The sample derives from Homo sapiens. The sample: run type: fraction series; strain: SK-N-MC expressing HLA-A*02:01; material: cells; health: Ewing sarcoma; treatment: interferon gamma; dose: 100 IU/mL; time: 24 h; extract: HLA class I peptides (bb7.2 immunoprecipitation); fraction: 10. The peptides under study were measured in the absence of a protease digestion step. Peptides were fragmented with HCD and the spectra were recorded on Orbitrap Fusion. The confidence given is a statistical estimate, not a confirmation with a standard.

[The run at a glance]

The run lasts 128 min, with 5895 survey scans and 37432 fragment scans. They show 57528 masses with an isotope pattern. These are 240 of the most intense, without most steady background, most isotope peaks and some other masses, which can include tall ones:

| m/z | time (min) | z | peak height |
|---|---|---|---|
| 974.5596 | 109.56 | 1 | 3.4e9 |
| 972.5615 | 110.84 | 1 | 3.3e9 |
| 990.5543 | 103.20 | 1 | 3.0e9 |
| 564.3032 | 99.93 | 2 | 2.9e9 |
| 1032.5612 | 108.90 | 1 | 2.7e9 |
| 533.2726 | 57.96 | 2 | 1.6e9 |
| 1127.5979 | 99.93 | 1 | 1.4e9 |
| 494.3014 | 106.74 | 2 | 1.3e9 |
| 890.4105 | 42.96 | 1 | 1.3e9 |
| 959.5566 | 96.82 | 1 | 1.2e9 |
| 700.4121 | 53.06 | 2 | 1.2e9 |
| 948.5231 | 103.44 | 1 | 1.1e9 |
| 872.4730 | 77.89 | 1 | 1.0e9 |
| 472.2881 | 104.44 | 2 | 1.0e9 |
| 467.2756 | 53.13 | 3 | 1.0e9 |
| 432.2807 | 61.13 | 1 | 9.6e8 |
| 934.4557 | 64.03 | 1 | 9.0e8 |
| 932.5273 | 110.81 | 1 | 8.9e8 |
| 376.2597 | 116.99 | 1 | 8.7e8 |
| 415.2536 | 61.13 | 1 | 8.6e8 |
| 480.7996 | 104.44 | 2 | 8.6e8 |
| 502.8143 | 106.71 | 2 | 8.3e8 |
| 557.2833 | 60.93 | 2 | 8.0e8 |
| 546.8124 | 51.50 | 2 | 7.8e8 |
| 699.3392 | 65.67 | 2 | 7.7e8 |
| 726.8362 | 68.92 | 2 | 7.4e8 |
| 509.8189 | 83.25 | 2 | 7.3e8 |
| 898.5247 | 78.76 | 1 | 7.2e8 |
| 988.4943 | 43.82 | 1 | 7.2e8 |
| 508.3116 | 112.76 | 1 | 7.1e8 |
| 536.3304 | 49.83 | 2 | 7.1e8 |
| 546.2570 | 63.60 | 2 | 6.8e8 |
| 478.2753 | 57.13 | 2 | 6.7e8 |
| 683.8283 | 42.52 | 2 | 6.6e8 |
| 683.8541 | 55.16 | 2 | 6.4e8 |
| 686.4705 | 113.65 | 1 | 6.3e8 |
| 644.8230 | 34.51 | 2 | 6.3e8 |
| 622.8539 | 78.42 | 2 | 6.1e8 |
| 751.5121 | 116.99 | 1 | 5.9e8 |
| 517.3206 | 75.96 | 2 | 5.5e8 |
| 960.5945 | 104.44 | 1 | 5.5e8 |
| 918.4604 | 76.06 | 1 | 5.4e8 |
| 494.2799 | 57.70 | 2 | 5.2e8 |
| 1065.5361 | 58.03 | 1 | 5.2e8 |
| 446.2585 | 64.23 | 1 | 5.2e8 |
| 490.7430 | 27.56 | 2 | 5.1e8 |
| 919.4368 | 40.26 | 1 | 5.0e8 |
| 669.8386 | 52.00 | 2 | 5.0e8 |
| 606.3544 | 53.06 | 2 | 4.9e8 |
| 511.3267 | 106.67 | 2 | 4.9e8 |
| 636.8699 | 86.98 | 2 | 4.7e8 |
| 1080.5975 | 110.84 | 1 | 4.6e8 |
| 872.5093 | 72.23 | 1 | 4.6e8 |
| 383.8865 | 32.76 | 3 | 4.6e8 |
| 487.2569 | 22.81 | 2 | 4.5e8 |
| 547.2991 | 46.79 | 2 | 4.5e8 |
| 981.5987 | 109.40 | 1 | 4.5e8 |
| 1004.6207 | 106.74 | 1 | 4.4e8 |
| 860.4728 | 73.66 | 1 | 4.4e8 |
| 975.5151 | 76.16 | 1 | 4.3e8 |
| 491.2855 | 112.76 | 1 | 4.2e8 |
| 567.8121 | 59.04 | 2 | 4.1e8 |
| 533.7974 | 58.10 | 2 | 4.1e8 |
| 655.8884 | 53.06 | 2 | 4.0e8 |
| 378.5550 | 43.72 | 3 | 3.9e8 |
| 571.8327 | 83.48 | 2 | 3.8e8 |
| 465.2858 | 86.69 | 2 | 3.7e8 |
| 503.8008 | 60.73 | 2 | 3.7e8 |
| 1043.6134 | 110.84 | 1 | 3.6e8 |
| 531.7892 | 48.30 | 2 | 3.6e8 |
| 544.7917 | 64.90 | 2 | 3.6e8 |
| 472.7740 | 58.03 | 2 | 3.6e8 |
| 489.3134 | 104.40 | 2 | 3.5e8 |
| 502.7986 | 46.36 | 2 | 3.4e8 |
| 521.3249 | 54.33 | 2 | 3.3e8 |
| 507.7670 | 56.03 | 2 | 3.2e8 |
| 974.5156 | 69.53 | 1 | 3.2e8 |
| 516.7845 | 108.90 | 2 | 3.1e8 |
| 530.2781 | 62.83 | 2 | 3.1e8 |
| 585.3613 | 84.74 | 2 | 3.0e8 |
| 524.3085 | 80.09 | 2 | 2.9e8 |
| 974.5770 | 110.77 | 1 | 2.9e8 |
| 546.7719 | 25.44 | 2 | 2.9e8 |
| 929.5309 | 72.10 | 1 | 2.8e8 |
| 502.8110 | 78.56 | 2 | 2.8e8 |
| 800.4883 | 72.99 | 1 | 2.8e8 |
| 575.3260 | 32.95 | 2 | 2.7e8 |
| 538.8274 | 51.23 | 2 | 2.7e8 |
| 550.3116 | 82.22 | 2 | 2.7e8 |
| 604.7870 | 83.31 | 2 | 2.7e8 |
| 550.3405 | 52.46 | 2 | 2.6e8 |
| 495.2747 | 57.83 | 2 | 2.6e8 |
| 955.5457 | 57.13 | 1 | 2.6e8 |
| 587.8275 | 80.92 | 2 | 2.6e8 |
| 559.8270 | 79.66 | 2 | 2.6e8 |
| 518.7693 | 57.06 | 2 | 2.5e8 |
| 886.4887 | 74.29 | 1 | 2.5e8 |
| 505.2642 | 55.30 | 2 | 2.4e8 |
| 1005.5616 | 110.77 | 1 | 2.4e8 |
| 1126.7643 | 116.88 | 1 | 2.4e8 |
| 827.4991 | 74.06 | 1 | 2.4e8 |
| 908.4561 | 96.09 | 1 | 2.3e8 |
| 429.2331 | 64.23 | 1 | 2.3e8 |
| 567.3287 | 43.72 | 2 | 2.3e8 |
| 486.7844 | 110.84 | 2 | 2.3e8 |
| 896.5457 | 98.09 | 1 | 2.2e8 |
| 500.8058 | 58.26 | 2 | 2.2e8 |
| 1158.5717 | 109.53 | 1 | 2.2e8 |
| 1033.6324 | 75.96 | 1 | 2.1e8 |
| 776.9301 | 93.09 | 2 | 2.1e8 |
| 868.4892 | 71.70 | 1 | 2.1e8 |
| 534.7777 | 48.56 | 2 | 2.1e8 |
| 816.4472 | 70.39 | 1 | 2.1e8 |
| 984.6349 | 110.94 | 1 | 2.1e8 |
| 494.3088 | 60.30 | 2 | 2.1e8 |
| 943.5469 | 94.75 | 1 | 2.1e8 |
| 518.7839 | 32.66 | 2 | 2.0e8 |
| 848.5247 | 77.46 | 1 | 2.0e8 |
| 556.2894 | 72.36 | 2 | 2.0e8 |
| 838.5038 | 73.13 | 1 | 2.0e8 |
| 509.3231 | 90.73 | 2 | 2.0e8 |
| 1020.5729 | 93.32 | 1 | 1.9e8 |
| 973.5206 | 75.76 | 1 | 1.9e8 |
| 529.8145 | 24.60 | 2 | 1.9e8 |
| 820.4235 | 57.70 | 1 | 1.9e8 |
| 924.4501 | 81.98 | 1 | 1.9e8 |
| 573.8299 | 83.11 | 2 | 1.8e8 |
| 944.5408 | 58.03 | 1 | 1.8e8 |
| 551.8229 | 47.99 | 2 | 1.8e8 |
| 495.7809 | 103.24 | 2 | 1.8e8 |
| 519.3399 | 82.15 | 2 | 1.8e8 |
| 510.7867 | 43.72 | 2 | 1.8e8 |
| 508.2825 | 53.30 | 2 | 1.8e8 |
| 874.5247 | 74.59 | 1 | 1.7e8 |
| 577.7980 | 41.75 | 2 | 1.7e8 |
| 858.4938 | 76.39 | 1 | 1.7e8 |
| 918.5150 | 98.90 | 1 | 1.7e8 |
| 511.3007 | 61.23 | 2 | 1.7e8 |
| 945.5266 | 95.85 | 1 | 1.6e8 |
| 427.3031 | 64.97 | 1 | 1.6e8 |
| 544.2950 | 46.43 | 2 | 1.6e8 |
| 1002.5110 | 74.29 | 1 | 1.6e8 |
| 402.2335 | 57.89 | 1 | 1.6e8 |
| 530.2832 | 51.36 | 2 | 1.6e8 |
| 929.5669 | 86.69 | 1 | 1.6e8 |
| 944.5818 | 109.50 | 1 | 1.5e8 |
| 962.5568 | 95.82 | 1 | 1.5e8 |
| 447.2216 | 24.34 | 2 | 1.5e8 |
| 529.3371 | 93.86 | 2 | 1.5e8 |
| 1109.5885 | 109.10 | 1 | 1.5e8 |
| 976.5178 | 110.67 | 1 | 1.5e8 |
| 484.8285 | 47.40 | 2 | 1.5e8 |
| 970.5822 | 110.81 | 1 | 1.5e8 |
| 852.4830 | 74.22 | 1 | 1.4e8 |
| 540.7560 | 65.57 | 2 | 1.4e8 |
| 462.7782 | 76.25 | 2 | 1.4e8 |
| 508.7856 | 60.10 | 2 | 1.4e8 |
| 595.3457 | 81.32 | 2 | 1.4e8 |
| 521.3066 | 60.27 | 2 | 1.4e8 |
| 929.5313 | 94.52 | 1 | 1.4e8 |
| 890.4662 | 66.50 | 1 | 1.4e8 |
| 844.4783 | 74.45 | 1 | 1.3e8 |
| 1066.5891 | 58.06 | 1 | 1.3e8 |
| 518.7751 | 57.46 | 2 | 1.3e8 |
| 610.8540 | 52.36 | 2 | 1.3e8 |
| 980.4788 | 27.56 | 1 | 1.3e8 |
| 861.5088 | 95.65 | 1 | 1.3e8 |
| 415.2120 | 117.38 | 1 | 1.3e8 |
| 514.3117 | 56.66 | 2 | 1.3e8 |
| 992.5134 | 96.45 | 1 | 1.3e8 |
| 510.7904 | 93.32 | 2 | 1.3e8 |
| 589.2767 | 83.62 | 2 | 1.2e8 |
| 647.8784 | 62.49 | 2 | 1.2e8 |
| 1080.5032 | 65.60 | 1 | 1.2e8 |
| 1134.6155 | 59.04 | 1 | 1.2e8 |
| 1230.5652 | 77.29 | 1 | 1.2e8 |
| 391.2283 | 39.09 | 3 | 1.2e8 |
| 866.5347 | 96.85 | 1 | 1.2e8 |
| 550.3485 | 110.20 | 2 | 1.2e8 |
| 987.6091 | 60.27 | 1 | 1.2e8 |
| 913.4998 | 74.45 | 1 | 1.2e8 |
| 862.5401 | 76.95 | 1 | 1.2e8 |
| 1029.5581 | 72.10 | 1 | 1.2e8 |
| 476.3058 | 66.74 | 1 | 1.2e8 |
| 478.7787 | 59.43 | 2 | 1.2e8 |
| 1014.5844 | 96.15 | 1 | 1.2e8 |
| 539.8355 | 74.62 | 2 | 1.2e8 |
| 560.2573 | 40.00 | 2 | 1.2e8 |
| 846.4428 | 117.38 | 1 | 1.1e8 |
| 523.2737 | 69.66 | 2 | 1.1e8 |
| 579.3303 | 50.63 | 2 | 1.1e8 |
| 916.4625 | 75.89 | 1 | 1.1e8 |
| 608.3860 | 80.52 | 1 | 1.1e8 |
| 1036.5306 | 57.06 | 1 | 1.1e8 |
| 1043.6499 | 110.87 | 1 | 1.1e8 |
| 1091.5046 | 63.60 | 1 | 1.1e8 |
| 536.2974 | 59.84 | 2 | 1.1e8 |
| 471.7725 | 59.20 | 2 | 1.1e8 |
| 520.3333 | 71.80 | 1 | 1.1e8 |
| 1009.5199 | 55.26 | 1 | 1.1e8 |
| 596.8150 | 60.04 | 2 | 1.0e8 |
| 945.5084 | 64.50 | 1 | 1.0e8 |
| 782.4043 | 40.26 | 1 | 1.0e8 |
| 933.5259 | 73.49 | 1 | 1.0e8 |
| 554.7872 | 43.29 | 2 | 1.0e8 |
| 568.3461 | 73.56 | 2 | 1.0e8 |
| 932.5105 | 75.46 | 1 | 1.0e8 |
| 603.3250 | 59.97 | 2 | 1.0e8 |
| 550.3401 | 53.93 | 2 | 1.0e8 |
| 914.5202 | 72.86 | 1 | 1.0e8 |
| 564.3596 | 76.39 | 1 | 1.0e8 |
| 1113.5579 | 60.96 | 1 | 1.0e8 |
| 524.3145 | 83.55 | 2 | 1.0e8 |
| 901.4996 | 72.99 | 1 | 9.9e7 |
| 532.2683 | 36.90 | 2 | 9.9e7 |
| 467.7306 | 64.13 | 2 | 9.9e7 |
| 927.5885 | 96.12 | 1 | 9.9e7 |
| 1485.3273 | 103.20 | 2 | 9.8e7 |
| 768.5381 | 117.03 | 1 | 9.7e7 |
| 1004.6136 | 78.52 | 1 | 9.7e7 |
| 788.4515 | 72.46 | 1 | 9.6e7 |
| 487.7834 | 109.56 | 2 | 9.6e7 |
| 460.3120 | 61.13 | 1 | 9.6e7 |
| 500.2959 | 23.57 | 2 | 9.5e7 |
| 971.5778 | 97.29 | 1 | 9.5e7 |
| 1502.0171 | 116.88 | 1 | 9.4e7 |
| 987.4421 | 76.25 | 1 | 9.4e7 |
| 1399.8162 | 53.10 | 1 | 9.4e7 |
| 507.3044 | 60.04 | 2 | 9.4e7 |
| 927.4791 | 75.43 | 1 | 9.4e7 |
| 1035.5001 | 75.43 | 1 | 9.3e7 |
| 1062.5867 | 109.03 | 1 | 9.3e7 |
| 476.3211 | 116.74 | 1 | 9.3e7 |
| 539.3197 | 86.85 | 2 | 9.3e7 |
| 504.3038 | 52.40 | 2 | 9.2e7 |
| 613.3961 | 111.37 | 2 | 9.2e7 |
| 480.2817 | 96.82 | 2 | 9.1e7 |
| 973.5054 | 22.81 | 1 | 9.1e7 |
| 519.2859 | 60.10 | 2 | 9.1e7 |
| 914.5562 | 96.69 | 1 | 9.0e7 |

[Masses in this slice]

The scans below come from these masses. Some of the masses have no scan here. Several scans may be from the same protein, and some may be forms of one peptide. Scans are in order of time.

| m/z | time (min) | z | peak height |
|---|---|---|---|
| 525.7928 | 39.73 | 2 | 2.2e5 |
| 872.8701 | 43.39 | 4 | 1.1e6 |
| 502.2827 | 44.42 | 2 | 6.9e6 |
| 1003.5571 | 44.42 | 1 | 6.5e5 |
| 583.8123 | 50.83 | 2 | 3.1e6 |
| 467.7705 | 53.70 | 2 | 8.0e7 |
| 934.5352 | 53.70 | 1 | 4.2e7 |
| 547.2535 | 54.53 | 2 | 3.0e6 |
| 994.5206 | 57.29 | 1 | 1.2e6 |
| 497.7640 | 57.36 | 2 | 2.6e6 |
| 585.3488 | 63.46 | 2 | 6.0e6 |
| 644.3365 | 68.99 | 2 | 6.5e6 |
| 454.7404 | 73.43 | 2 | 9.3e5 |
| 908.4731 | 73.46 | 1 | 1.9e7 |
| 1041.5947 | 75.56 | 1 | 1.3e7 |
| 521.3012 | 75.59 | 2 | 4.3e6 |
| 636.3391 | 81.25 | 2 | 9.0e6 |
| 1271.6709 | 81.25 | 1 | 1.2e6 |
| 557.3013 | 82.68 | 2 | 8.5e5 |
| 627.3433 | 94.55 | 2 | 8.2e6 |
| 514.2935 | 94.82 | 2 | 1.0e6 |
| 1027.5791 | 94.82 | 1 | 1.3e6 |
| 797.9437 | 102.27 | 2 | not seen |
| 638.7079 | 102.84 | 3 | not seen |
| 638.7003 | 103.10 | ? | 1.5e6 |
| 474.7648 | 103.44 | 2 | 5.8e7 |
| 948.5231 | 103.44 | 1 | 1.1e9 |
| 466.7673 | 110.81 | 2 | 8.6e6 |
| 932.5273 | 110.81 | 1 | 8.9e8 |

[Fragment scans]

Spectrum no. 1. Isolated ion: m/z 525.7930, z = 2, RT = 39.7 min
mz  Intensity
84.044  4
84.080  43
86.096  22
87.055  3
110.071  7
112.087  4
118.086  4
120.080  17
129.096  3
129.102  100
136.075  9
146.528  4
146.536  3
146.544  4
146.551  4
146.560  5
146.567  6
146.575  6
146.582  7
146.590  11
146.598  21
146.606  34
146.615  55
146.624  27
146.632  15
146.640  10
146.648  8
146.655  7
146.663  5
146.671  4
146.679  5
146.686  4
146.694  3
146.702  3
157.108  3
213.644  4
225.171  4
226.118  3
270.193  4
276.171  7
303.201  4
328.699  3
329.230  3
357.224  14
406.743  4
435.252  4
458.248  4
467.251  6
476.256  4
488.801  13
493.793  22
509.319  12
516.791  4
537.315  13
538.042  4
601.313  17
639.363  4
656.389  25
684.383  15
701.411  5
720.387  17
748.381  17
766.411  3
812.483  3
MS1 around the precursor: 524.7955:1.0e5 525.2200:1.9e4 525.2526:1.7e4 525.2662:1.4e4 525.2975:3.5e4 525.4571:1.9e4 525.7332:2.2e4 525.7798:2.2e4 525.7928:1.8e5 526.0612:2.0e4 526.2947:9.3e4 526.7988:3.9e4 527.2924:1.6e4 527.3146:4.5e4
Top hit: RISPM(ox)FKGV
Reliability: 0.70
Source protein: Sodium- and chloride-dependent glycine transporter 1 (SLC6A9, P48067), if the peptide is right
Interpreted peaks: 84.080 immonium K-NH3 | 86.096 immonium L/I | 112.087 immonium R-NH3 | 118.086 y(1) | 120.080 immonium F | 270.193 b(2) | 303.201 y(3) | 329.230 a(3) | 357.224 b(3) | 458.248 b(8)-H2O²⁺ | 467.251 b(8)²⁺ | 493.793 precursor-CH4SO²⁺ | 516.791 precursor-H2O²⁺ | 537.315 b(5)-CH4SO | 601.313 b(5) | 684.383 b(6)-CH4SO | 720.387 a(6) | 748.381 b(6)

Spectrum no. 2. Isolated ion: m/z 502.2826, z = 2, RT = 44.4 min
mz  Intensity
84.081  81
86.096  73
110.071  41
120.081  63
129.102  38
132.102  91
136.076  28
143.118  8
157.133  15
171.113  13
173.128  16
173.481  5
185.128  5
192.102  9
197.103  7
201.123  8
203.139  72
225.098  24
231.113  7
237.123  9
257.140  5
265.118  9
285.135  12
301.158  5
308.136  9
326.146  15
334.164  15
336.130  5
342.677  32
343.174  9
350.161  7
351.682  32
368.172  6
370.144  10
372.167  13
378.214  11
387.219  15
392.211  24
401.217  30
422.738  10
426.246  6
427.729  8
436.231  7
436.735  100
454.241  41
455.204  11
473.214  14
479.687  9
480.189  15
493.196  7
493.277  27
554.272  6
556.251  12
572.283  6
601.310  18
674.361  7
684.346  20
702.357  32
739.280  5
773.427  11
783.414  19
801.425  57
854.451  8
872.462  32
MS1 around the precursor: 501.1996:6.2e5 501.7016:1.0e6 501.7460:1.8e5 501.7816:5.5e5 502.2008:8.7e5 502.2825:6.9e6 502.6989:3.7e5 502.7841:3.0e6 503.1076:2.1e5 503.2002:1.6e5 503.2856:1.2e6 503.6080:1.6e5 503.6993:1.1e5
Top hit: KTSHFTVAL
Reliability: 0.99
Source protein: DnaJ homolog subfamily C member 11 (DNAJC11, Q9NVH1)
Interpreted peaks: 84.081 immonium K-NH3 | 86.096 immonium L/I | 110.071 immonium H | 120.081 immonium F | 132.102 y(1) | 143.118 internal-VA-CO | 171.113 internal-VA | 173.128 internal-TV-CO | 185.128 y(2)-H2O | 197.103 internal-SH-CO | 201.123 internal-TV | 203.139 y(2) | 225.098 internal-SH | 257.140 internal-HF-CO | 285.135 internal-HF | 301.158 b(5)²⁺ | 308.136 internal-TSH-H2O | 326.146 internal-TSH | 342.677 b(6)-H2O²⁺ | 351.682 b(6)²⁺ | 372.167 internal-SHF | 392.211 b(7)-H2O²⁺ | 401.217 b(7)²⁺ | 426.246 a(4) | 427.729 b(8)-H2O²⁺ | 436.231 b(4)-H2O | 436.735 b(8)²⁺ | 454.241 b(4) | 473.214 internal-TSHF | 493.277 precursor-H2O²⁺ | 601.310 b(5) | 674.361 a(6) | 684.346 b(6)-H2O | 702.357 b(6) | 773.427 a(7) | 783.414 b(7)-H2O | 801.425 b(7) | 854.451 b(8)-H2O | 872.462 b(8)

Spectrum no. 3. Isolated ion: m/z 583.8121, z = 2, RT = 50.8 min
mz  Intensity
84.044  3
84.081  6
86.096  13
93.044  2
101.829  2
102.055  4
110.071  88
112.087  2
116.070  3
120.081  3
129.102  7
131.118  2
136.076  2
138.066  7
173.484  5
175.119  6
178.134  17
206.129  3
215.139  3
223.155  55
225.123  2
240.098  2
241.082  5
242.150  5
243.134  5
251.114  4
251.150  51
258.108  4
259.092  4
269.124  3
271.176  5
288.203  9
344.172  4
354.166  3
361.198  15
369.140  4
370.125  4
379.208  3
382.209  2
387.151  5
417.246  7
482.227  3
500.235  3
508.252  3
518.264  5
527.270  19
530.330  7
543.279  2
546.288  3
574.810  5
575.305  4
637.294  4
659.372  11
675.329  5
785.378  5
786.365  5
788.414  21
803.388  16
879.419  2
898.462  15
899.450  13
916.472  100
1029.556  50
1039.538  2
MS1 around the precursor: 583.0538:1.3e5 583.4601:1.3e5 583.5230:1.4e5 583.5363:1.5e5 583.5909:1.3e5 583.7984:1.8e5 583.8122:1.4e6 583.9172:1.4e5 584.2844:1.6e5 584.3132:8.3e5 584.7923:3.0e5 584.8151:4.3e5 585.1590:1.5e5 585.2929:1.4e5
Top hit: HLQEELERL
Reliability: 0.99
Source protein: Thyroid receptor-interacting protein 11 (TRIP11, Q15643)
Interpreted peaks: 84.044 immonium E-H2O | 86.096 immonium L/I | 102.055 immonium E | 110.071 immonium H | 112.087 immonium R-NH3 | 215.139 internal-EL-CO | 223.155 a(2) | 225.123 internal-EL-H2O | 240.098 internal-QE-H2O | 241.082 internal-EE-H2O | 242.150 internal-LQ | 243.134 internal-EL | 251.150 b(2) | 258.108 internal-QE | 259.092 internal-EE | 271.176 y(2)-NH3 | 288.203 y(2) | 361.198 b(3)-H2O | 369.140 internal-QEE-H2O | 379.208 b(3) | 387.151 internal-QEE | 417.246 y(3) | 500.235 internal-LQEE | 508.252 b(4) | 518.264 b(8)²⁺ | 530.330 y(4) | 574.810 precursor-H2O²⁺ | 637.294 b(5) | 659.372 y(5) | 788.414 y(6) | 879.419 b(7) | 898.462 y(7)-H2O | 899.450 y(7)-NH3 | 916.472 y(7) | 1029.556 y(8)

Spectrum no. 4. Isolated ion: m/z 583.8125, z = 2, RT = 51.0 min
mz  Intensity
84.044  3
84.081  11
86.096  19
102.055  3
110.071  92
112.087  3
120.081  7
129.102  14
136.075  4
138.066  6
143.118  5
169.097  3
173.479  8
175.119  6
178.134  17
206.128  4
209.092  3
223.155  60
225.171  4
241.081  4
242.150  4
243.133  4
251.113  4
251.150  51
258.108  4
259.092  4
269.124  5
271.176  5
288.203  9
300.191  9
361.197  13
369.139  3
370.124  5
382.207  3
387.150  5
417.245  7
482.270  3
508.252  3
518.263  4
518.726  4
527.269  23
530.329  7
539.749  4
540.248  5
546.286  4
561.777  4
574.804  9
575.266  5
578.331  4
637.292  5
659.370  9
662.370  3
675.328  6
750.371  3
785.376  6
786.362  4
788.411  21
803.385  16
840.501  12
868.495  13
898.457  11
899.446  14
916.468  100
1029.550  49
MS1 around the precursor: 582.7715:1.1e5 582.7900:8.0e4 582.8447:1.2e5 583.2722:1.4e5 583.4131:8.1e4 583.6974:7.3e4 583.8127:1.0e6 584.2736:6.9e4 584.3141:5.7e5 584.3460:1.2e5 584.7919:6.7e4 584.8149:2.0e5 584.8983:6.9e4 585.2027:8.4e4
Same precursor as scan 3 and at about the same time. Shared peaks include scan 3's b(8)²⁺, y(2), y(3), y(4), y(5), y(6), y(7) and y(8).
Top hit: HLQEELERL
Reliability: 0.99
Source protein: Thyroid receptor-interacting protein 11 (TRIP11, Q15643)
Interpreted peaks: 84.044 immonium E-H2O | 86.096 immonium L/I | 102.055 immonium E | 110.071 immonium H | 112.087 immonium R-NH3 | 223.155 a(2) | 241.081 internal-EE-H2O | 242.150 internal-LQ | 243.133 internal-EL | 251.150 b(2) | 258.108 internal-QE | 259.092 internal-EE | 271.176 y(2)-NH3 | 288.203 y(2) | 361.197 b(3)-H2O | 369.139 internal-QEE-H2O | 387.150 internal-QEE | 417.245 y(3) | 508.252 b(4) | 518.263 b(8)²⁺ | 530.329 y(4) | 574.804 precursor-H2O²⁺ | 637.292 b(5) | 659.370 y(5) | 750.371 b(6) | 788.411 y(6) | 898.457 y(7)-H2O | 899.446 y(7)-NH3 | 916.468 y(7) | 1029.550 y(8)

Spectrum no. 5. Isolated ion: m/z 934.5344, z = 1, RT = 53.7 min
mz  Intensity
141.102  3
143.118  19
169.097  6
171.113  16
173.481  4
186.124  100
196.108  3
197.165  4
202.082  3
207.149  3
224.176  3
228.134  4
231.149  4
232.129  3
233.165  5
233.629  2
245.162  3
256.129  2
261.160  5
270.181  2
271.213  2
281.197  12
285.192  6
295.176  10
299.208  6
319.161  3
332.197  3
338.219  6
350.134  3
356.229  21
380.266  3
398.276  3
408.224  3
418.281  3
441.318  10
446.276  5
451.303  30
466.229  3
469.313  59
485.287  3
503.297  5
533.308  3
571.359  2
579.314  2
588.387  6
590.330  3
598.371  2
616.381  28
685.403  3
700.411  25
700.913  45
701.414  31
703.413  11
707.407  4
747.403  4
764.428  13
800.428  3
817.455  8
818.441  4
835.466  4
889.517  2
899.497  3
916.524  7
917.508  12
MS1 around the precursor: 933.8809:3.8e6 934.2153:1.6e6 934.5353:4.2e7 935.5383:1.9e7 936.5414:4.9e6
Top hit: AVGKIFSNV
Reliability: 0.99
Source protein: Caveolin-1 (CAV1, Q03135)
Interpreted peaks: 143.118 a(2) | 171.113 b(2) | 186.124 internal-GK | 202.082 internal-SN | 228.134 b(3) | 232.129 y(2) | 233.165 internal-IF-CO | 261.160 internal-IF | 285.192 internal-VGK | 299.208 internal-GKI | 319.161 y(3) | 338.219 b(4)-H2O | 356.229 b(4) | 398.276 internal-VGKI | 441.318 a(5) | 446.276 internal-GKIF | 451.303 b(5)-H2O | 466.229 y(4) | 469.313 b(5) | 579.314 y(5) | 588.387 a(6) | 598.371 b(6)-H2O | 616.381 b(6) | 685.403 b(7)-H2O | 703.413 b(7) | 707.407 y(6) | 747.403 y(7)-NH3 | 764.428 y(7) | 800.428 b(8)-NH3 | 817.455 b(8) | 916.524 precursor-H2O | 917.508 precursor-NH3

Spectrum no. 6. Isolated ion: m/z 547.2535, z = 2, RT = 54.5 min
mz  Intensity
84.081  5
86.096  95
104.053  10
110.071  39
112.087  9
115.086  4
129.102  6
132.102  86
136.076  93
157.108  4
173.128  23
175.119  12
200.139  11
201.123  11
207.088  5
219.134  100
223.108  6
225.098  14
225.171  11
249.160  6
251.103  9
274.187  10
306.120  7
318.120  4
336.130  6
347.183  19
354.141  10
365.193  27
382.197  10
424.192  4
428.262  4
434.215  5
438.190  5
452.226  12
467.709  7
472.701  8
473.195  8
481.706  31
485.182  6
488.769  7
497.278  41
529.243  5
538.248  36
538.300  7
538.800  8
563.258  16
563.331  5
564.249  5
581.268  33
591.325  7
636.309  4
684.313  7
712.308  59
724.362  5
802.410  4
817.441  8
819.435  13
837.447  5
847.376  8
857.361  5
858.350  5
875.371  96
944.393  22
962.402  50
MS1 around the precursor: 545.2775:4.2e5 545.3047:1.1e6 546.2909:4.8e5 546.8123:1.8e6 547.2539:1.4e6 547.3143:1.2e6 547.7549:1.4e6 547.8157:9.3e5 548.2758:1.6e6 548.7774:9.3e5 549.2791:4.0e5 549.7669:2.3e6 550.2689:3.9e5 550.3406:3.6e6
Top hit: NIHSEMYSL
Reliability: 0.99
Source protein: Ribonucleoside-diphosphate reductase subunit M2 (RRM2, P31350)
Interpreted peaks: 86.096 immonium L/I | 104.053 immonium M | 110.071 immonium H | 132.102 y(1) | 136.076 immonium Y | 200.139 a(2) | 201.123 y(2)-H2O | 207.088 internal-HS-H2O | 219.134 y(2) | 223.108 internal-YS-CO | 225.098 internal-HS | 251.103 internal-YS | 336.130 internal-HSE-H2O | 347.183 b(3)-H2O | 354.141 internal-HSE | 365.193 b(3) | 382.197 y(3) | 434.215 b(4)-H2O | 438.190 b(7)²⁺ | 452.226 b(4) | 472.701 b(8)-H2O²⁺ | 473.195 b(8)-NH3²⁺ | 481.706 b(8)²⁺ | 485.182 internal-HSEM | 538.248 precursor-H2O²⁺ | 563.258 b(5)-H2O | 581.268 b(5) | 684.313 a(6) | 712.308 b(6) | 847.376 a(7) | 857.361 b(7)-H2O | 858.350 b(7)-NH3 | 875.371 b(7) | 944.393 b(8)-H2O | 962.402 b(8)

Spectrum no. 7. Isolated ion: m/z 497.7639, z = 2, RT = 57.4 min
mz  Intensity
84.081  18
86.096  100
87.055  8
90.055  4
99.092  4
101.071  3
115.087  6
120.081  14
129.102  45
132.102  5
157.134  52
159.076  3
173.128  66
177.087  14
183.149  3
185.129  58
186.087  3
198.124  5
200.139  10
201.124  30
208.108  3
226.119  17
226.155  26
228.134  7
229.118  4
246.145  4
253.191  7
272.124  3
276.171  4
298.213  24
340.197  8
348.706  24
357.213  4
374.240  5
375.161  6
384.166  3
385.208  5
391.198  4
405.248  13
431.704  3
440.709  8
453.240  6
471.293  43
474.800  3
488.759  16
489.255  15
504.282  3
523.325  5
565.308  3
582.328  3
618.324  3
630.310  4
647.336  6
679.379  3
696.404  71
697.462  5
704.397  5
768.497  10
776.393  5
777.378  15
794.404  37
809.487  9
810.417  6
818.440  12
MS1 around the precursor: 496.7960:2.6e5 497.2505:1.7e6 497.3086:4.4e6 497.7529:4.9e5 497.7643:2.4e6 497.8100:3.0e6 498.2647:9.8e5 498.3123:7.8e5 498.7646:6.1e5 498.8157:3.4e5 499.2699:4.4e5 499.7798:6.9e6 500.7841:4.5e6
Top hit: SLFKDLNSA
Reliability: 0.99
Source protein: CREB-regulated transcription coactivator 3 (CRTC3, Q6UUV7)
Interpreted peaks: 84.081 immonium K-NH3 | 86.096 immonium L/I | 87.055 immonium N | 90.055 y(1) | 120.081 immonium F | 159.076 y(2)-H2O | 173.128 a(2) | 177.087 y(2) | 201.124 b(2) | 357.213 internal-KDL | 391.198 internal-FKD | 453.240 b(8)²⁺ | 488.759 precursor-H2O²⁺ | 489.255 precursor-NH3²⁺ | 504.282 internal-LFKD | 630.310 y(6)-NH3 | 647.336 y(6) | 704.397 b(6) | 776.393 y(7)-H2O | 777.378 y(7)-NH3 | 794.404 y(7) | 818.440 b(7)
Likely interfering peptide: ALLPQPKNL (2+, m/z 497.31): 132.102 y(1) | 185.129 b(2) | 246.145 y(2) | 298.213 b(3) | 374.240 y(3) | 471.293 y(4) | 523.325 b(5) | 696.404 y(6) | 809.487 y(7)

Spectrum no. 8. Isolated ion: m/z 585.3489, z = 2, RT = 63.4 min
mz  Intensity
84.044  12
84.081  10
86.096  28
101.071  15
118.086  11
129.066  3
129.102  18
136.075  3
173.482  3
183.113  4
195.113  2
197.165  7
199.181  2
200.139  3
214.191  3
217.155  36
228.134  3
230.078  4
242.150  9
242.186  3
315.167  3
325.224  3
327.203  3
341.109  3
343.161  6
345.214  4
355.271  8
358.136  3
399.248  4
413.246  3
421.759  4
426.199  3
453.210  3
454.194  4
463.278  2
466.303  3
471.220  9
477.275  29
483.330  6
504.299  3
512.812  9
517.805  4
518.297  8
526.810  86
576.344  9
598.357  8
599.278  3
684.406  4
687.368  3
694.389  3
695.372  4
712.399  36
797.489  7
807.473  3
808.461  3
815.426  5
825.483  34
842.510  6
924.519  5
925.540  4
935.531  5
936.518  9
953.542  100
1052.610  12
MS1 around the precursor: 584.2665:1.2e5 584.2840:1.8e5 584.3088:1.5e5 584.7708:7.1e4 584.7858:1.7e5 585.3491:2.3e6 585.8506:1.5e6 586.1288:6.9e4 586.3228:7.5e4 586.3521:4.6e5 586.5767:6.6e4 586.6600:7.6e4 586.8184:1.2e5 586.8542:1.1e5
Top hit: KILQDGGLQVV
Reliability: 0.99
Source protein: D-3-phosphoglycerate dehydrogenase (PHGDH, O43175)
Interpreted peaks: 84.044 immonium Q-NH3 | 84.081 immonium K-NH3 | 86.096 immonium L/I | 101.071 immonium Q | 118.086 y(1) | 200.139 internal-QV-CO | 214.191 a(2) | 217.155 y(2) | 228.134 internal-QV | 230.078 internal-DGG | 242.150 internal-LQ | 242.186 b(2) | 327.203 y(3)-H2O | 343.161 internal-DGGL | 345.214 y(3) | 355.271 b(3) | 358.136 internal-QDGG | 413.246 b(8)²⁺ | 466.303 b(4)-NH3 | 477.275 b(9)²⁺ | 483.330 b(4) | 517.805 b(10)-H2O²⁺ | 518.297 b(10)-NH3²⁺ | 526.810 b(10)²⁺ | 576.344 precursor-H2O²⁺ | 598.357 b(5) | 684.406 a(7) | 687.368 y(7) | 694.389 b(7)-H2O | 695.372 b(7)-NH3 | 712.399 b(7) | 797.489 a(8) | 807.473 b(8)-H2O | 808.461 b(8)-NH3 | 815.426 y(8) | 825.483 b(8) | 935.531 b(9)-H2O | 936.518 b(9)-NH3 | 953.542 b(9) | 1052.610 b(10)

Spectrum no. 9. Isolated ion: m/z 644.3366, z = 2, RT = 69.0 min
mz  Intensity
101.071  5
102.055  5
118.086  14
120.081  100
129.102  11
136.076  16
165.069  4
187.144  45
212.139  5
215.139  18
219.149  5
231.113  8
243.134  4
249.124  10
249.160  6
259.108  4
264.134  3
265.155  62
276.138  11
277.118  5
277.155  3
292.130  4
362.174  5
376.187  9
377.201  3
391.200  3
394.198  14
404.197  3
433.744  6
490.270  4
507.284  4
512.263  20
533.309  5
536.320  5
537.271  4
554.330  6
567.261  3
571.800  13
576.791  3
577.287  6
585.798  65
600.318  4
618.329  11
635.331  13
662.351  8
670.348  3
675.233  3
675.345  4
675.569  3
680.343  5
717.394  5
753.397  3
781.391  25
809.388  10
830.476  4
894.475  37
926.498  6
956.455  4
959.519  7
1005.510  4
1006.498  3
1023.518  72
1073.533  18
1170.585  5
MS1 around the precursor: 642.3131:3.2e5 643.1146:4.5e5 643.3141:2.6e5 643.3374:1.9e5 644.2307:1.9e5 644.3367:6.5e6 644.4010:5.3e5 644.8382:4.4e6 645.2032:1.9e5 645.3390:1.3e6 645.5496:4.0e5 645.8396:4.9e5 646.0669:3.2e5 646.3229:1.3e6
Top hit: TLM(ox)KQYIEFV
Reliability: 0.99
Source protein: Ribonucleoside-diphosphate reductase subunit M2 (RRM2, P31350)
Interpreted peaks: 101.071 immonium Q | 102.055 immonium E | 118.086 y(1) | 120.081 immonium F | 136.076 immonium Y | 187.144 a(2) | 215.139 b(2) | 243.134 internal-IE | 249.124 internal-EF-CO | 249.160 internal-YI-CO | 259.108 internal-EF-H2O | 264.134 internal-QY-CO | 265.155 y(2) | 276.138 internal-M(ox)K | 277.118 internal-EF | 277.155 internal-YI | 292.130 internal-QY | 362.174 b(3) | 376.187 y(3)-H2O | 391.200 b(6)²⁺ | 394.198 y(3) | 404.197 internal-M(ox)KQ | 490.270 b(4) | 507.284 y(4) | 512.263 b(8)²⁺ | 533.309 internal-KQYI | 537.271 y(8)²⁺ | 554.330 b(5)-CH4SO | 567.261 internal-M(ox)KQY | 576.791 b(9)-H2O²⁺ | 577.287 b(9)-NH3²⁺ | 585.798 b(9)²⁺ | 600.318 b(5)-H2O | 618.329 b(5) | 635.331 precursor-H2O²⁺ | 670.348 y(5) | 717.394 b(6)-CH4SO | 753.397 a(6) | 781.391 b(6) | 830.476 b(7)-CH4SO | 894.475 b(7) | 926.498 y(7) | 959.519 b(8)-CH4SO | 1005.510 b(8)-H2O | 1006.498 b(8)-NH3 | 1023.518 b(8) | 1073.533 y(8) | 1170.585 b(9)

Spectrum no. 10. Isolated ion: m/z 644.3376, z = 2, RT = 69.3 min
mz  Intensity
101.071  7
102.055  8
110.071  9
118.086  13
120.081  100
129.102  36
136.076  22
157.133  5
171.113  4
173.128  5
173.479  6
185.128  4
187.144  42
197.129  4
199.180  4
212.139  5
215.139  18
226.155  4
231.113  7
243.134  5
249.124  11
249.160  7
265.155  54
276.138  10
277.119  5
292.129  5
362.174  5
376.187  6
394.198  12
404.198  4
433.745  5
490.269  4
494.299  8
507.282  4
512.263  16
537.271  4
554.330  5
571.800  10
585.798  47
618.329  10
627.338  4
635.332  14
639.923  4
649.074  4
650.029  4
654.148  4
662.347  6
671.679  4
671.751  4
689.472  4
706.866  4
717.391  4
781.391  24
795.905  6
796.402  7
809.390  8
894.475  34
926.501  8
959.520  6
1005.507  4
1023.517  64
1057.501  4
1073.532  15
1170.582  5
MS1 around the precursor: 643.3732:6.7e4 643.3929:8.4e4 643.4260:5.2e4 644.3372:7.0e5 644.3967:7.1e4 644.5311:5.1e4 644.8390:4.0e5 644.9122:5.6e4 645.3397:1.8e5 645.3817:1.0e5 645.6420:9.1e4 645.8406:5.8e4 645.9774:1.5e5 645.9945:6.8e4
Same precursor as scan 9 and at about the same time. Recurring here: that scan's b(9)²⁺, y(1), y(2), y(3), y(4), y(7), y(8) and y(8)²⁺.
Top hit: TLM(ox)KQYIEFV
Reliability: 0.99
Source protein: Ribonucleoside-diphosphate reductase subunit M2 (RRM2, P31350)
Interpreted peaks: 101.071 immonium Q | 102.055 immonium E | 118.086 y(1) | 120.081 immonium F | 136.076 immonium Y | 187.144 a(2) | 197.129 b(2)-H2O | 215.139 b(2) | 243.134 internal-IE | 249.124 internal-EF-CO | 265.155 y(2) | 276.138 internal-M(ox)K | 277.119 internal-EF | 292.129 internal-QY | 362.174 b(3) | 376.187 y(3)-H2O | 394.198 y(3) | 404.198 internal-M(ox)KQ | 490.269 b(4) | 507.282 y(4) | 512.263 b(8)²⁺ | 537.271 y(8)²⁺ | 554.330 b(5)-CH4SO | 585.798 b(9)²⁺ | 618.329 b(5) | 635.332 precursor-H2O²⁺ | 717.391 b(6)-CH4SO | 781.391 b(6) | 894.475 b(7) | 926.501 y(7) | 959.520 b(8)-CH4SO | 1005.507 b(8)-H2O | 1023.517 b(8) | 1073.532 y(8) | 1170.582 b(9)

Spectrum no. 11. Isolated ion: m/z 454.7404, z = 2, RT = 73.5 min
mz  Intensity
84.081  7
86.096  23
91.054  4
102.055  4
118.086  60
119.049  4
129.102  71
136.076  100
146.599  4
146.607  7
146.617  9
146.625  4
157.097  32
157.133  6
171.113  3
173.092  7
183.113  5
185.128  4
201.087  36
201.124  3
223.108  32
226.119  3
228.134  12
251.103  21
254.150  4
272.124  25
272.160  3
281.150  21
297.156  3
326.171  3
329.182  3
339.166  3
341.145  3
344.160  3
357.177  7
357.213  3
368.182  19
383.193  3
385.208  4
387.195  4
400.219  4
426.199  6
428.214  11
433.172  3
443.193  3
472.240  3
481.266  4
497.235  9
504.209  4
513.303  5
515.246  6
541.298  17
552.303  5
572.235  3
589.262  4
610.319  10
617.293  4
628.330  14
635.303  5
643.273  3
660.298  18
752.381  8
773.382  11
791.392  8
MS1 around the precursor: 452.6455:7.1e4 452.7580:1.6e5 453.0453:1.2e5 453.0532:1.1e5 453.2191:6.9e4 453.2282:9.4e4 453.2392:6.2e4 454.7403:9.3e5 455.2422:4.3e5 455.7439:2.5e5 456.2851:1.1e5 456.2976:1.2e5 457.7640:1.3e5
Top hit: GVAEAISYV
Reliability: 0.99
Source protein: E3 ubiquitin-protein ligase Praja-1 (PJA1, Q8NG27) (or a close relative)
Interpreted peaks: 86.096 immonium L/I | 102.055 immonium E | 118.086 y(1) | 129.102 a(2) | 136.076 immonium Y | 157.097 b(2) | 157.133 internal-AI-CO | 171.113 internal-VA | 173.092 internal-AE-CO | 183.113 internal-IS-H2O | 185.128 internal-AI | 201.087 internal-AE | 201.124 internal-IS | 223.108 internal-SY-CO | 228.134 b(3) | 251.103 internal-SY | 254.150 internal-AIS-H2O | 272.124 internal-AEA | 272.160 internal-AIS | 281.150 y(2) | 329.182 a(4) | 339.166 b(4)-H2O | 357.177 b(4) | 368.182 y(3) | 385.208 internal-AEAI | 400.219 a(5) | 428.214 b(5) | 481.266 y(4) | 513.303 a(6) | 541.298 b(6) | 552.303 y(5) | 610.319 b(7)-H2O | 628.330 b(7) | 752.381 y(7) | 773.382 b(8)-H2O | 791.392 b(8)

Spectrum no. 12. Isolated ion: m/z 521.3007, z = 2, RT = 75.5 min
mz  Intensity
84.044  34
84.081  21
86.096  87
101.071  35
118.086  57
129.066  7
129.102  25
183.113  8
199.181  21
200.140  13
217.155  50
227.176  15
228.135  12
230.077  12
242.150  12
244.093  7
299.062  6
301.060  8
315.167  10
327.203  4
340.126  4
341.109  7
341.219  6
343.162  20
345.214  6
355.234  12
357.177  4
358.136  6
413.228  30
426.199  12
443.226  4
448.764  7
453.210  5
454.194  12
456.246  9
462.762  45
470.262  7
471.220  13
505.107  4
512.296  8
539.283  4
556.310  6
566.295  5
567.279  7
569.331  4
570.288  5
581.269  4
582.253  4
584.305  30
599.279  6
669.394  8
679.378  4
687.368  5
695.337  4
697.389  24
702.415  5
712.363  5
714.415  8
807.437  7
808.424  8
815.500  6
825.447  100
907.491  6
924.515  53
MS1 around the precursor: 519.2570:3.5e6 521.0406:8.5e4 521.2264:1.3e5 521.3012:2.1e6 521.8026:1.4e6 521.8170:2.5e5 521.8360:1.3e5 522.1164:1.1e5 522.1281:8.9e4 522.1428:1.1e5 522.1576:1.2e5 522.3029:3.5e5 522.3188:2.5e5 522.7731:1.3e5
Compared with scan 8, the neutral mass is about 128.10 Da lighter. Recurring here: that scan's y(1), y(2), y(3) and y(7). Shifted by that mass: scan 8's b(3) to 227.176 (b(2) here), b(4) to 355.234 (b(3) here), b(5) to 470.262 (b(4) here), b(7) to 584.305 (b(6) here), b(8) to 697.389 (b(7) here).
Top hit: ILQDGGLQVV
Reliability: 0.99
Source protein: D-3-phosphoglycerate dehydrogenase (PHGDH, O43175)
Interpreted peaks: 84.044 immonium Q-NH3 | 86.096 immonium L/I | 101.071 immonium Q | 118.086 y(1) | 199.181 a(2) | 200.140 internal-QV-CO | 217.155 y(2) | 227.176 b(2) | 228.135 internal-QV | 230.077 internal-DGG | 242.150 internal-LQ | 244.093 internal-QD | 327.203 y(3)-H2O | 341.219 internal-LQV | 343.162 internal-DGGL | 345.214 y(3) | 355.234 b(3) | 357.177 internal-LQD | 358.136 internal-QDGG | 470.262 b(4) | 512.296 precursor-H2O²⁺ | 556.310 a(6) | 566.295 b(6)-H2O | 567.279 b(6)-NH3 | 584.305 b(6) | 669.394 a(7) | 679.378 b(7)-H2O | 687.368 y(7) | 697.389 b(7) | 807.437 b(8)-H2O | 808.424 b(8)-NH3 | 825.447 b(8) | 907.491 b(9)-NH3 | 924.515 b(9)

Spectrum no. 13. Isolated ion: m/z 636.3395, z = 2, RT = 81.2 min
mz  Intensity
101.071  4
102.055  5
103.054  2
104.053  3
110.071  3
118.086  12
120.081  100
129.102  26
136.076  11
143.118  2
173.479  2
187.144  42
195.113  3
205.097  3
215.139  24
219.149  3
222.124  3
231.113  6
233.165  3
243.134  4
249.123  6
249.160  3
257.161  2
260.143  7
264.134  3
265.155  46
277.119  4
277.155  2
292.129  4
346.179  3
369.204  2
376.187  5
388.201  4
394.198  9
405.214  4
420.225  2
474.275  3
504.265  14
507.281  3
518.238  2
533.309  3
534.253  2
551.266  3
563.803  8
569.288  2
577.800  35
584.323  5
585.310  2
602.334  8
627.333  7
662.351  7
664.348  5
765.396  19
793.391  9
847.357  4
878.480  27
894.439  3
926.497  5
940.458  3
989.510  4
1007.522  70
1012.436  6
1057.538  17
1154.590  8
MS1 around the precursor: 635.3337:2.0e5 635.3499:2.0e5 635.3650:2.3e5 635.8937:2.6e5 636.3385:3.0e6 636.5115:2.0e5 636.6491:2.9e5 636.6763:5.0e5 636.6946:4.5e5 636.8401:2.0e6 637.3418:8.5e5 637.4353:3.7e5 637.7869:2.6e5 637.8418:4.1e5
Compared with scan 9, the neutral mass is about 15.99 Da lighter. Shared peaks include scan 9's b(2), y(1), y(2), y(3), y(4) and y(7). Shifted by that mass: that scan's b(3) to 346.179, b(4) to 474.275, b(5) to 602.334, b(6) to 765.396, b(7) to 878.480.
Top hit: TLMKQYIEFV
Reliability: 0.99
Source protein: Ribonucleoside-diphosphate reductase subunit M2 (RRM2, P31350)
Interpreted peaks: 101.071 immonium Q | 102.055 immonium E | 104.053 immonium M | 118.086 y(1) | 120.081 immonium F | 136.076 immonium Y | 187.144 a(2) | 215.139 b(2) | 243.134 internal-IE | 249.123 internal-EF-CO | 249.160 internal-YI-CO | 257.161 internal-KQ | 260.143 internal-MK | 264.134 internal-QY-CO | 265.155 y(2) | 277.119 internal-EF | 277.155 internal-YI | 292.129 internal-QY | 346.179 b(3) | 376.187 y(3)-H2O | 388.201 internal-MKQ | 394.198 y(3) | 405.214 internal-QYI | 420.225 internal-KQY | 474.275 b(4) | 504.265 b(8)²⁺ | 507.281 y(4) | 533.309 internal-KQYI | 534.253 internal-QYIE | 551.266 internal-MKQY | 569.288 b(9)-NH3²⁺ | 577.800 b(9)²⁺ | 584.323 b(5)-H2O | 585.310 b(5)-NH3 | 602.334 b(5) | 627.333 precursor-H2O²⁺ | 765.396 b(6) | 878.480 b(7) | 926.497 y(7) | 989.510 b(8)-H2O | 1007.522 b(8) | 1057.538 y(8) | 1154.590 b(9)

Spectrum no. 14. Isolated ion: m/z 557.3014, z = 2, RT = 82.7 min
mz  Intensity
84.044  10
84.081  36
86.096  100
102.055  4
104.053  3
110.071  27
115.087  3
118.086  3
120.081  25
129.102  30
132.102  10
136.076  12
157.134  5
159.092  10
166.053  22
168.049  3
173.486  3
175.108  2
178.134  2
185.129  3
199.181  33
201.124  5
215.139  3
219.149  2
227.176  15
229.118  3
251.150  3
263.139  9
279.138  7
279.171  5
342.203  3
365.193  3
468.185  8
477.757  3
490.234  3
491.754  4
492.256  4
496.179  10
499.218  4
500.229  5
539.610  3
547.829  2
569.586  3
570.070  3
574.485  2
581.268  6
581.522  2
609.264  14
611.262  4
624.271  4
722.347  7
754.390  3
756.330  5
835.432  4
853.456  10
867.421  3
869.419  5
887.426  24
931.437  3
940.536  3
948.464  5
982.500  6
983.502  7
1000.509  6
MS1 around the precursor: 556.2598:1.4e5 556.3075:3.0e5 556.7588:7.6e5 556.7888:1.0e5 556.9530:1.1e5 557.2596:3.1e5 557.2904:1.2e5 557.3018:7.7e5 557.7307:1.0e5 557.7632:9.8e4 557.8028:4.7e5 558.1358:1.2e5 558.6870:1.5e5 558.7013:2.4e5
Top hit: LLDENHLFI
Reliability: 0.99
Source protein: DET1 homolog (DET1, Q7L5Y6)
Interpreted peaks: 84.044 immonium E-H2O | 86.096 immonium L/I | 102.055 immonium E | 110.071 immonium H | 120.081 immonium F | 132.102 y(1) | 199.181 a(2) | 201.124 internal-LD-CO | 227.176 b(2) | 229.118 internal-LD | 251.150 internal-HL | 279.171 y(2) | 342.203 b(3) | 365.193 internal-NHL | 491.754 b(8)²⁺ | 492.256 b(8)²⁺+i | 496.179 internal-DENH | 722.347 b(6) | 754.390 y(6)-H2O | 835.432 b(7) | 869.419 y(7)-H2O | 887.426 y(7) | 982.500 b(8) | 983.502 b(8)+i | 1000.509 y(8)

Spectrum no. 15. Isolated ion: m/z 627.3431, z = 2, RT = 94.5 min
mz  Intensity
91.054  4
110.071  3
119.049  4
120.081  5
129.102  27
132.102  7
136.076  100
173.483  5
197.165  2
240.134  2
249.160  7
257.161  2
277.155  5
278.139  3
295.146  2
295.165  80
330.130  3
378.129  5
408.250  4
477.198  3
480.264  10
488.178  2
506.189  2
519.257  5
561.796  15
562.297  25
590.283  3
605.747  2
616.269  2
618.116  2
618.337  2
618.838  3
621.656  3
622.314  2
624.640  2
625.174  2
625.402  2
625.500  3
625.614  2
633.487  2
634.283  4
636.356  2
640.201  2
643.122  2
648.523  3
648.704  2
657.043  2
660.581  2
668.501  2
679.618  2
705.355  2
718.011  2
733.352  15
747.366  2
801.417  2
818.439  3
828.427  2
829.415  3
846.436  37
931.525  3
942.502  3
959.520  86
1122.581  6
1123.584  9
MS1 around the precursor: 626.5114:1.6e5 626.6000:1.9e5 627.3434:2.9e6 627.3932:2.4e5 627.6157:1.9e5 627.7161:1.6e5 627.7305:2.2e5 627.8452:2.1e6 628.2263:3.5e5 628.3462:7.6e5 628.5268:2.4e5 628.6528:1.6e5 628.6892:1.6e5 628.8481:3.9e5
Top hit: KQFDDVLIYL
Reliability: 0.99
Source protein: Intraflagellar transport protein 56 (IFT56, A0AVF1)
Interpreted peaks: 120.081 immonium F | 132.102 y(1) | 136.076 immonium Y | 240.134 b(2)-NH3 | 257.161 b(2) | 277.155 y(2)-H2O | 295.165 y(2) | 330.130 internal-DDV | 378.129 internal-FDD | 408.250 y(3) | 477.198 internal-FDDV | 480.264 b(8)²⁺ | 506.189 internal-QFDD | 519.257 b(4) | 561.796 b(9)²⁺ | 616.269 b(5)-H2O | 618.337 precursor-H2O²⁺ | 618.838 precursor-H2O²⁺+i | 634.283 b(5) | 705.355 a(6) | 733.352 b(6) | 818.439 a(7) | 828.427 b(7)-H2O | 829.415 b(7)-NH3 | 846.436 b(7) | 931.525 a(8) | 942.502 b(8)-NH3 | 959.520 b(8) | 1122.581 b(9)

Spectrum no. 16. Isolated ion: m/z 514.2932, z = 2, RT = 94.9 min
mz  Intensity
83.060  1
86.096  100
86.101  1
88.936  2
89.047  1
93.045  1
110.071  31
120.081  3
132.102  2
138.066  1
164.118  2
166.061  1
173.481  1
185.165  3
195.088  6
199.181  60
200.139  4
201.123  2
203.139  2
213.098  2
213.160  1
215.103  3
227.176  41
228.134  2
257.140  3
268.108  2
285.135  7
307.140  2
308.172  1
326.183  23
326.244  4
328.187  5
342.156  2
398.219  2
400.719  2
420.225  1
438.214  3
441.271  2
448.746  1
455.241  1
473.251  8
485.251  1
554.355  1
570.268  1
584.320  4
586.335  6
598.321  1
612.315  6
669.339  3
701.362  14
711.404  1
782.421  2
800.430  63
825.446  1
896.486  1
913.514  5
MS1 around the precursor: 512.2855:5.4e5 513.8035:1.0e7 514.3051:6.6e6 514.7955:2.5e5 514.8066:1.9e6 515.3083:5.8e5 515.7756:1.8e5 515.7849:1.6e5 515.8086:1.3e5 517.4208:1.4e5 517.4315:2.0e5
Top hit: NILEQINAL
Reliability: 0.90
Runners-up: NIEIQNIAI (confidence 0.10)
Source protein: Elongation factor-like GTPase 1 (EFL1, Q7Z2Z2)
Interpreted peaks, taking the likeliest candidate: 86.096 immonium L/I | 132.102 y(1) | 200.139 a(2) | 203.139 y(2) | 228.134 b(2) | 598.321 b(5) | 711.404 b(6) | 825.446 b(7) | 896.486 b(8)
Likely interfering peptide: IIVDIFHGL (2+, m/z 513.80): 227.176 b(2) | 326.183 y(3) | 326.244 b(3) | 441.271 b(4) | 473.251 y(4) | 554.355 b(5) | 586.335 y(5) | 701.362 y(6) | 800.430 y(7) | 913.514 y(8)

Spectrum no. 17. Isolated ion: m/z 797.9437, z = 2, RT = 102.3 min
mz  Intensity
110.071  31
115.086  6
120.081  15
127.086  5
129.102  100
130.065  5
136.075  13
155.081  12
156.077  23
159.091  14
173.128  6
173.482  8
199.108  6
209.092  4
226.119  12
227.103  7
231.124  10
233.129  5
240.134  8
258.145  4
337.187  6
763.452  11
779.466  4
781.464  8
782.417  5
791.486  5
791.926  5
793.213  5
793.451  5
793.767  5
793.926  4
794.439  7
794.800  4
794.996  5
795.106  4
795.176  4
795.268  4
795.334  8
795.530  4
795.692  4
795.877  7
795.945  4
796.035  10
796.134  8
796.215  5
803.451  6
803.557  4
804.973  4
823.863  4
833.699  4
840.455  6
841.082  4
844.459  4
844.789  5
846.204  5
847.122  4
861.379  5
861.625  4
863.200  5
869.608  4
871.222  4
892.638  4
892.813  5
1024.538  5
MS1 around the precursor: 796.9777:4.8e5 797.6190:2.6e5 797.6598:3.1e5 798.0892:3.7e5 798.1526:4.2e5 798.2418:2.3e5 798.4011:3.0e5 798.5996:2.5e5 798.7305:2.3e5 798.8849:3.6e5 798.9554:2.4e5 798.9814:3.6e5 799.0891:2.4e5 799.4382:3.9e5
Top hit: none found

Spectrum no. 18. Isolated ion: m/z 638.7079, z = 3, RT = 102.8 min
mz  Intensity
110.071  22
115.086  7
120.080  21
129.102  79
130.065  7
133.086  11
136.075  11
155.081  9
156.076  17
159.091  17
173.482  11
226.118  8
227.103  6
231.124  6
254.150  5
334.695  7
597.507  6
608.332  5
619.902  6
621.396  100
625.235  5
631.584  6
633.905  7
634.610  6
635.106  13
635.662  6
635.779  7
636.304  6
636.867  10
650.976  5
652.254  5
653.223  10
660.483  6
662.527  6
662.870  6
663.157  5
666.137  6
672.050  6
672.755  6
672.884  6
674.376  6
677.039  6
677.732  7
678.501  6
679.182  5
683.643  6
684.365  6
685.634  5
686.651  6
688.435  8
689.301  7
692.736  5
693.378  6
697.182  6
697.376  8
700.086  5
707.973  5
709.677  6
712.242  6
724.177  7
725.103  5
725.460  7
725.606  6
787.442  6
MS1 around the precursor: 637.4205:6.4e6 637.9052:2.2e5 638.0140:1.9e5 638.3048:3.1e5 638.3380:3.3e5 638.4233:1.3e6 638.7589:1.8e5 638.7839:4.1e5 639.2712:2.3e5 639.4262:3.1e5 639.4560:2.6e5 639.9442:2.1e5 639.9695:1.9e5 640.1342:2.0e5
Top hit: unidentified

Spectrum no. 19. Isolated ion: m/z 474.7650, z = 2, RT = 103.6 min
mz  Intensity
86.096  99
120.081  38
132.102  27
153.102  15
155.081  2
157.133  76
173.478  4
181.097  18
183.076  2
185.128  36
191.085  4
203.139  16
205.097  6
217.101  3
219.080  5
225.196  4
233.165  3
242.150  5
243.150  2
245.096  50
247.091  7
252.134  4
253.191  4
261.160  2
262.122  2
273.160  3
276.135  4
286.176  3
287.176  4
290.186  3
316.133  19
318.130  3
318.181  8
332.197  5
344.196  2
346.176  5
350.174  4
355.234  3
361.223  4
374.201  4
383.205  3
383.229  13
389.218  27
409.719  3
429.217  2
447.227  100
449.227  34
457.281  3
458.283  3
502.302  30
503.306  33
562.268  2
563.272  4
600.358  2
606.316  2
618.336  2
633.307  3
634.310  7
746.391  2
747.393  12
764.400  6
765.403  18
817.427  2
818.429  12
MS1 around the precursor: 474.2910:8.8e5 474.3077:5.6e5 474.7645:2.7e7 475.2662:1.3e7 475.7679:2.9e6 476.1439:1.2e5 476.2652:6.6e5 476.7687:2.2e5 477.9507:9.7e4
Top hit: ALFGIPM(ox)AL
Reliability: 0.99
Source protein: Caveolin-1 (CAV1, Q03135)
Interpreted peaks: 86.096 immonium L/I | 120.081 immonium F | 132.102 y(1) | 157.133 a(2) | 185.128 b(2) | 191.085 internal-M(ox)A-CO | 203.139 y(2) | 205.097 internal-FG | 217.101 internal-PM(ox)-CO | 219.080 internal-M(ox)A | 233.165 internal-LF-CO | 245.096 internal-PM(ox) | 261.160 internal-LF | 286.176 y(3)-CH4SO | 316.133 internal-PM(ox)A | 318.181 internal-LFG | 332.197 b(3) | 350.174 y(3) | 361.223 a(4) | 383.229 y(4)-CH4SO | 389.218 b(4) | 429.217 y(4)-H2O | 447.227 y(4) | 502.302 b(5) | 746.391 b(7) | 764.400 y(7) | 817.427 b(8)

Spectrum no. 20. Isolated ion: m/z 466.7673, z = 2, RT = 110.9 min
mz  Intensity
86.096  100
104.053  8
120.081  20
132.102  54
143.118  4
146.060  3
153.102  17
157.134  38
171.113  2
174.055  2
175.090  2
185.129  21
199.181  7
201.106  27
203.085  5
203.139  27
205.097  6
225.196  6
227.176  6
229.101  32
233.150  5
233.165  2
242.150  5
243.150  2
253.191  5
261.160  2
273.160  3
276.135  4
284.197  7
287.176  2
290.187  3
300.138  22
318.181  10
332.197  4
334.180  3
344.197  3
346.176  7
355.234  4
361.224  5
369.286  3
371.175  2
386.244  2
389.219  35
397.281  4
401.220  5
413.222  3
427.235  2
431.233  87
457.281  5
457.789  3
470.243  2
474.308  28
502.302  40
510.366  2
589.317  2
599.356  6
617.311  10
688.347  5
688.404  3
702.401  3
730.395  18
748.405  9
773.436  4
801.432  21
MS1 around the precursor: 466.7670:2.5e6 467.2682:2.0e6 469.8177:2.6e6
Compared with scan 19, this peptide measures about 16.00 Da lighter. The peaks in common include scan 19's b(2), b(3), b(4), b(5), y(1) and y(2). Shifted by that mass: scan 19's b(7) to 730.395, b(8) to 801.432, y(3) to 334.180, y(4) to 431.233, y(7) to 748.405.
Top hit: ALFGIPMAL
Reliability: 0.99
Source protein: Caveolin-1 (CAV1, Q03135)
Interpreted peaks: 86.096 immonium L/I | 104.053 immonium M | 120.081 immonium F | 132.102 y(1) | 143.118 internal-GI-CO | 157.134 a(2) | 171.113 internal-GI | 175.090 internal-MA-CO | 185.129 b(2) | 201.106 internal-PM-CO | 203.085 internal-MA | 203.139 y(2) | 205.097 internal-FG | 229.101 internal-PM | 233.165 internal-LF-CO | 261.160 internal-LF | 300.138 internal-PMA | 318.181 internal-LFG | 332.197 b(3) | 334.180 y(3) | 361.224 a(4) | 389.219 b(4) | 413.222 y(4)-H2O | 431.233 y(4) | 474.308 a(5) | 502.302 b(5) | 599.356 b(6) | 702.401 a(7) | 730.395 b(7) | 748.405 y(7) | 773.436 a(8) | 801.432 b(8)

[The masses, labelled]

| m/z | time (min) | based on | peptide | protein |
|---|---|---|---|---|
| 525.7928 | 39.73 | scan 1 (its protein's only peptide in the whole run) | RISPM(ox)FKGV (uncertain) | SLC6A9, if the peptide is right (rests on one peptide) |
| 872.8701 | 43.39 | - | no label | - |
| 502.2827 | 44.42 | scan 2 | KTSHFTVAL | DNAJC11 |
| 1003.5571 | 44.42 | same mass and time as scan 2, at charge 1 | KTSHFTVAL | DNAJC11 |
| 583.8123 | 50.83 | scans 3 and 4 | HLQEELERL | TRIP11 |
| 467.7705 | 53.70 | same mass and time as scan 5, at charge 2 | AVGKIFSNV | CAV1 |
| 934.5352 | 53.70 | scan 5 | AVGKIFSNV | CAV1 |
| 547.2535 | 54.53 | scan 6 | NIHSEMYSL | RRM2 |
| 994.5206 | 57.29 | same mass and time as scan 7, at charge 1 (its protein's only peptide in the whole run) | SLFKDLNSA | CRTC3 (rests on one peptide) |
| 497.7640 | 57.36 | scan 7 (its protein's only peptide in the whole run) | SLFKDLNSA | CRTC3 (rests on one peptide) |
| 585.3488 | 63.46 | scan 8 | KILQDGGLQVV | PHGDH |
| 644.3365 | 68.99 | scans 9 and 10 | TLM(ox)KQYIEFV | RRM2 |
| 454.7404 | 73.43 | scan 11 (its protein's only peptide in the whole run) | GVAEAISYV | PJA1 (or a close relative) (rests on one peptide) |
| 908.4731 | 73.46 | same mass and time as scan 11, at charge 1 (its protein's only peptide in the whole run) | GVAEAISYV | PJA1 (or a close relative) (rests on one peptide) |
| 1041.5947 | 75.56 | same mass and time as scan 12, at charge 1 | ILQDGGLQVV | PHGDH |
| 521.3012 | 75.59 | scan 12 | ILQDGGLQVV | PHGDH |
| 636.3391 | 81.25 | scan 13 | TLMKQYIEFV | RRM2 |
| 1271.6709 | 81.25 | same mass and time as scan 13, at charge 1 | TLMKQYIEFV | RRM2 |
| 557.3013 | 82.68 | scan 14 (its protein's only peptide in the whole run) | LLDENHLFI | DET1 (rests on one peptide) |
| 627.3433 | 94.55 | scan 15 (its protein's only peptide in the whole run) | KQFDDVLIYL | IFT56 (rests on one peptide) |
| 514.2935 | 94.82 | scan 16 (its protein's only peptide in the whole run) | NILEQINAL | EFL1 (rests on one peptide) |
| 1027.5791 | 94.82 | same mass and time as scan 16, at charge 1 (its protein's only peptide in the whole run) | NILEQINAL | EFL1 (rests on one peptide) |
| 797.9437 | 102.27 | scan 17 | no label | - |
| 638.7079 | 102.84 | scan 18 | no label | - |
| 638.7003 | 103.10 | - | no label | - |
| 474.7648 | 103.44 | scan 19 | ALFGIPM(ox)AL | CAV1 |
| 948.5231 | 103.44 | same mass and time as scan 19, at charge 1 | ALFGIPM(ox)AL | CAV1 |
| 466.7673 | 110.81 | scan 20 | ALFGIPMAL | CAV1 |
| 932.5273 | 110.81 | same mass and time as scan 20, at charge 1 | ALFGIPMAL | CAV1 |

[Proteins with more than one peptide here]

- Scans 5, 19 and 20: 2 peptides of Caveolin-1 (CAV1, Q03135). These scans cover residues 105-113 and 162-170 of its 178 residues.
- Scans 6, 9, 10 and 13: 2 peptides of Ribonucleoside-diphosphate reductase subunit M2 (RRM2, P31350). These scans cover residues 170-178 and 318-327 of its 389 residues.
- Scans 8 and 12: 2 peptides of D-3-phosphoglycerate dehydrogenase (PHGDH, O43175). These scans cover residues 21-31 of its 533 residues.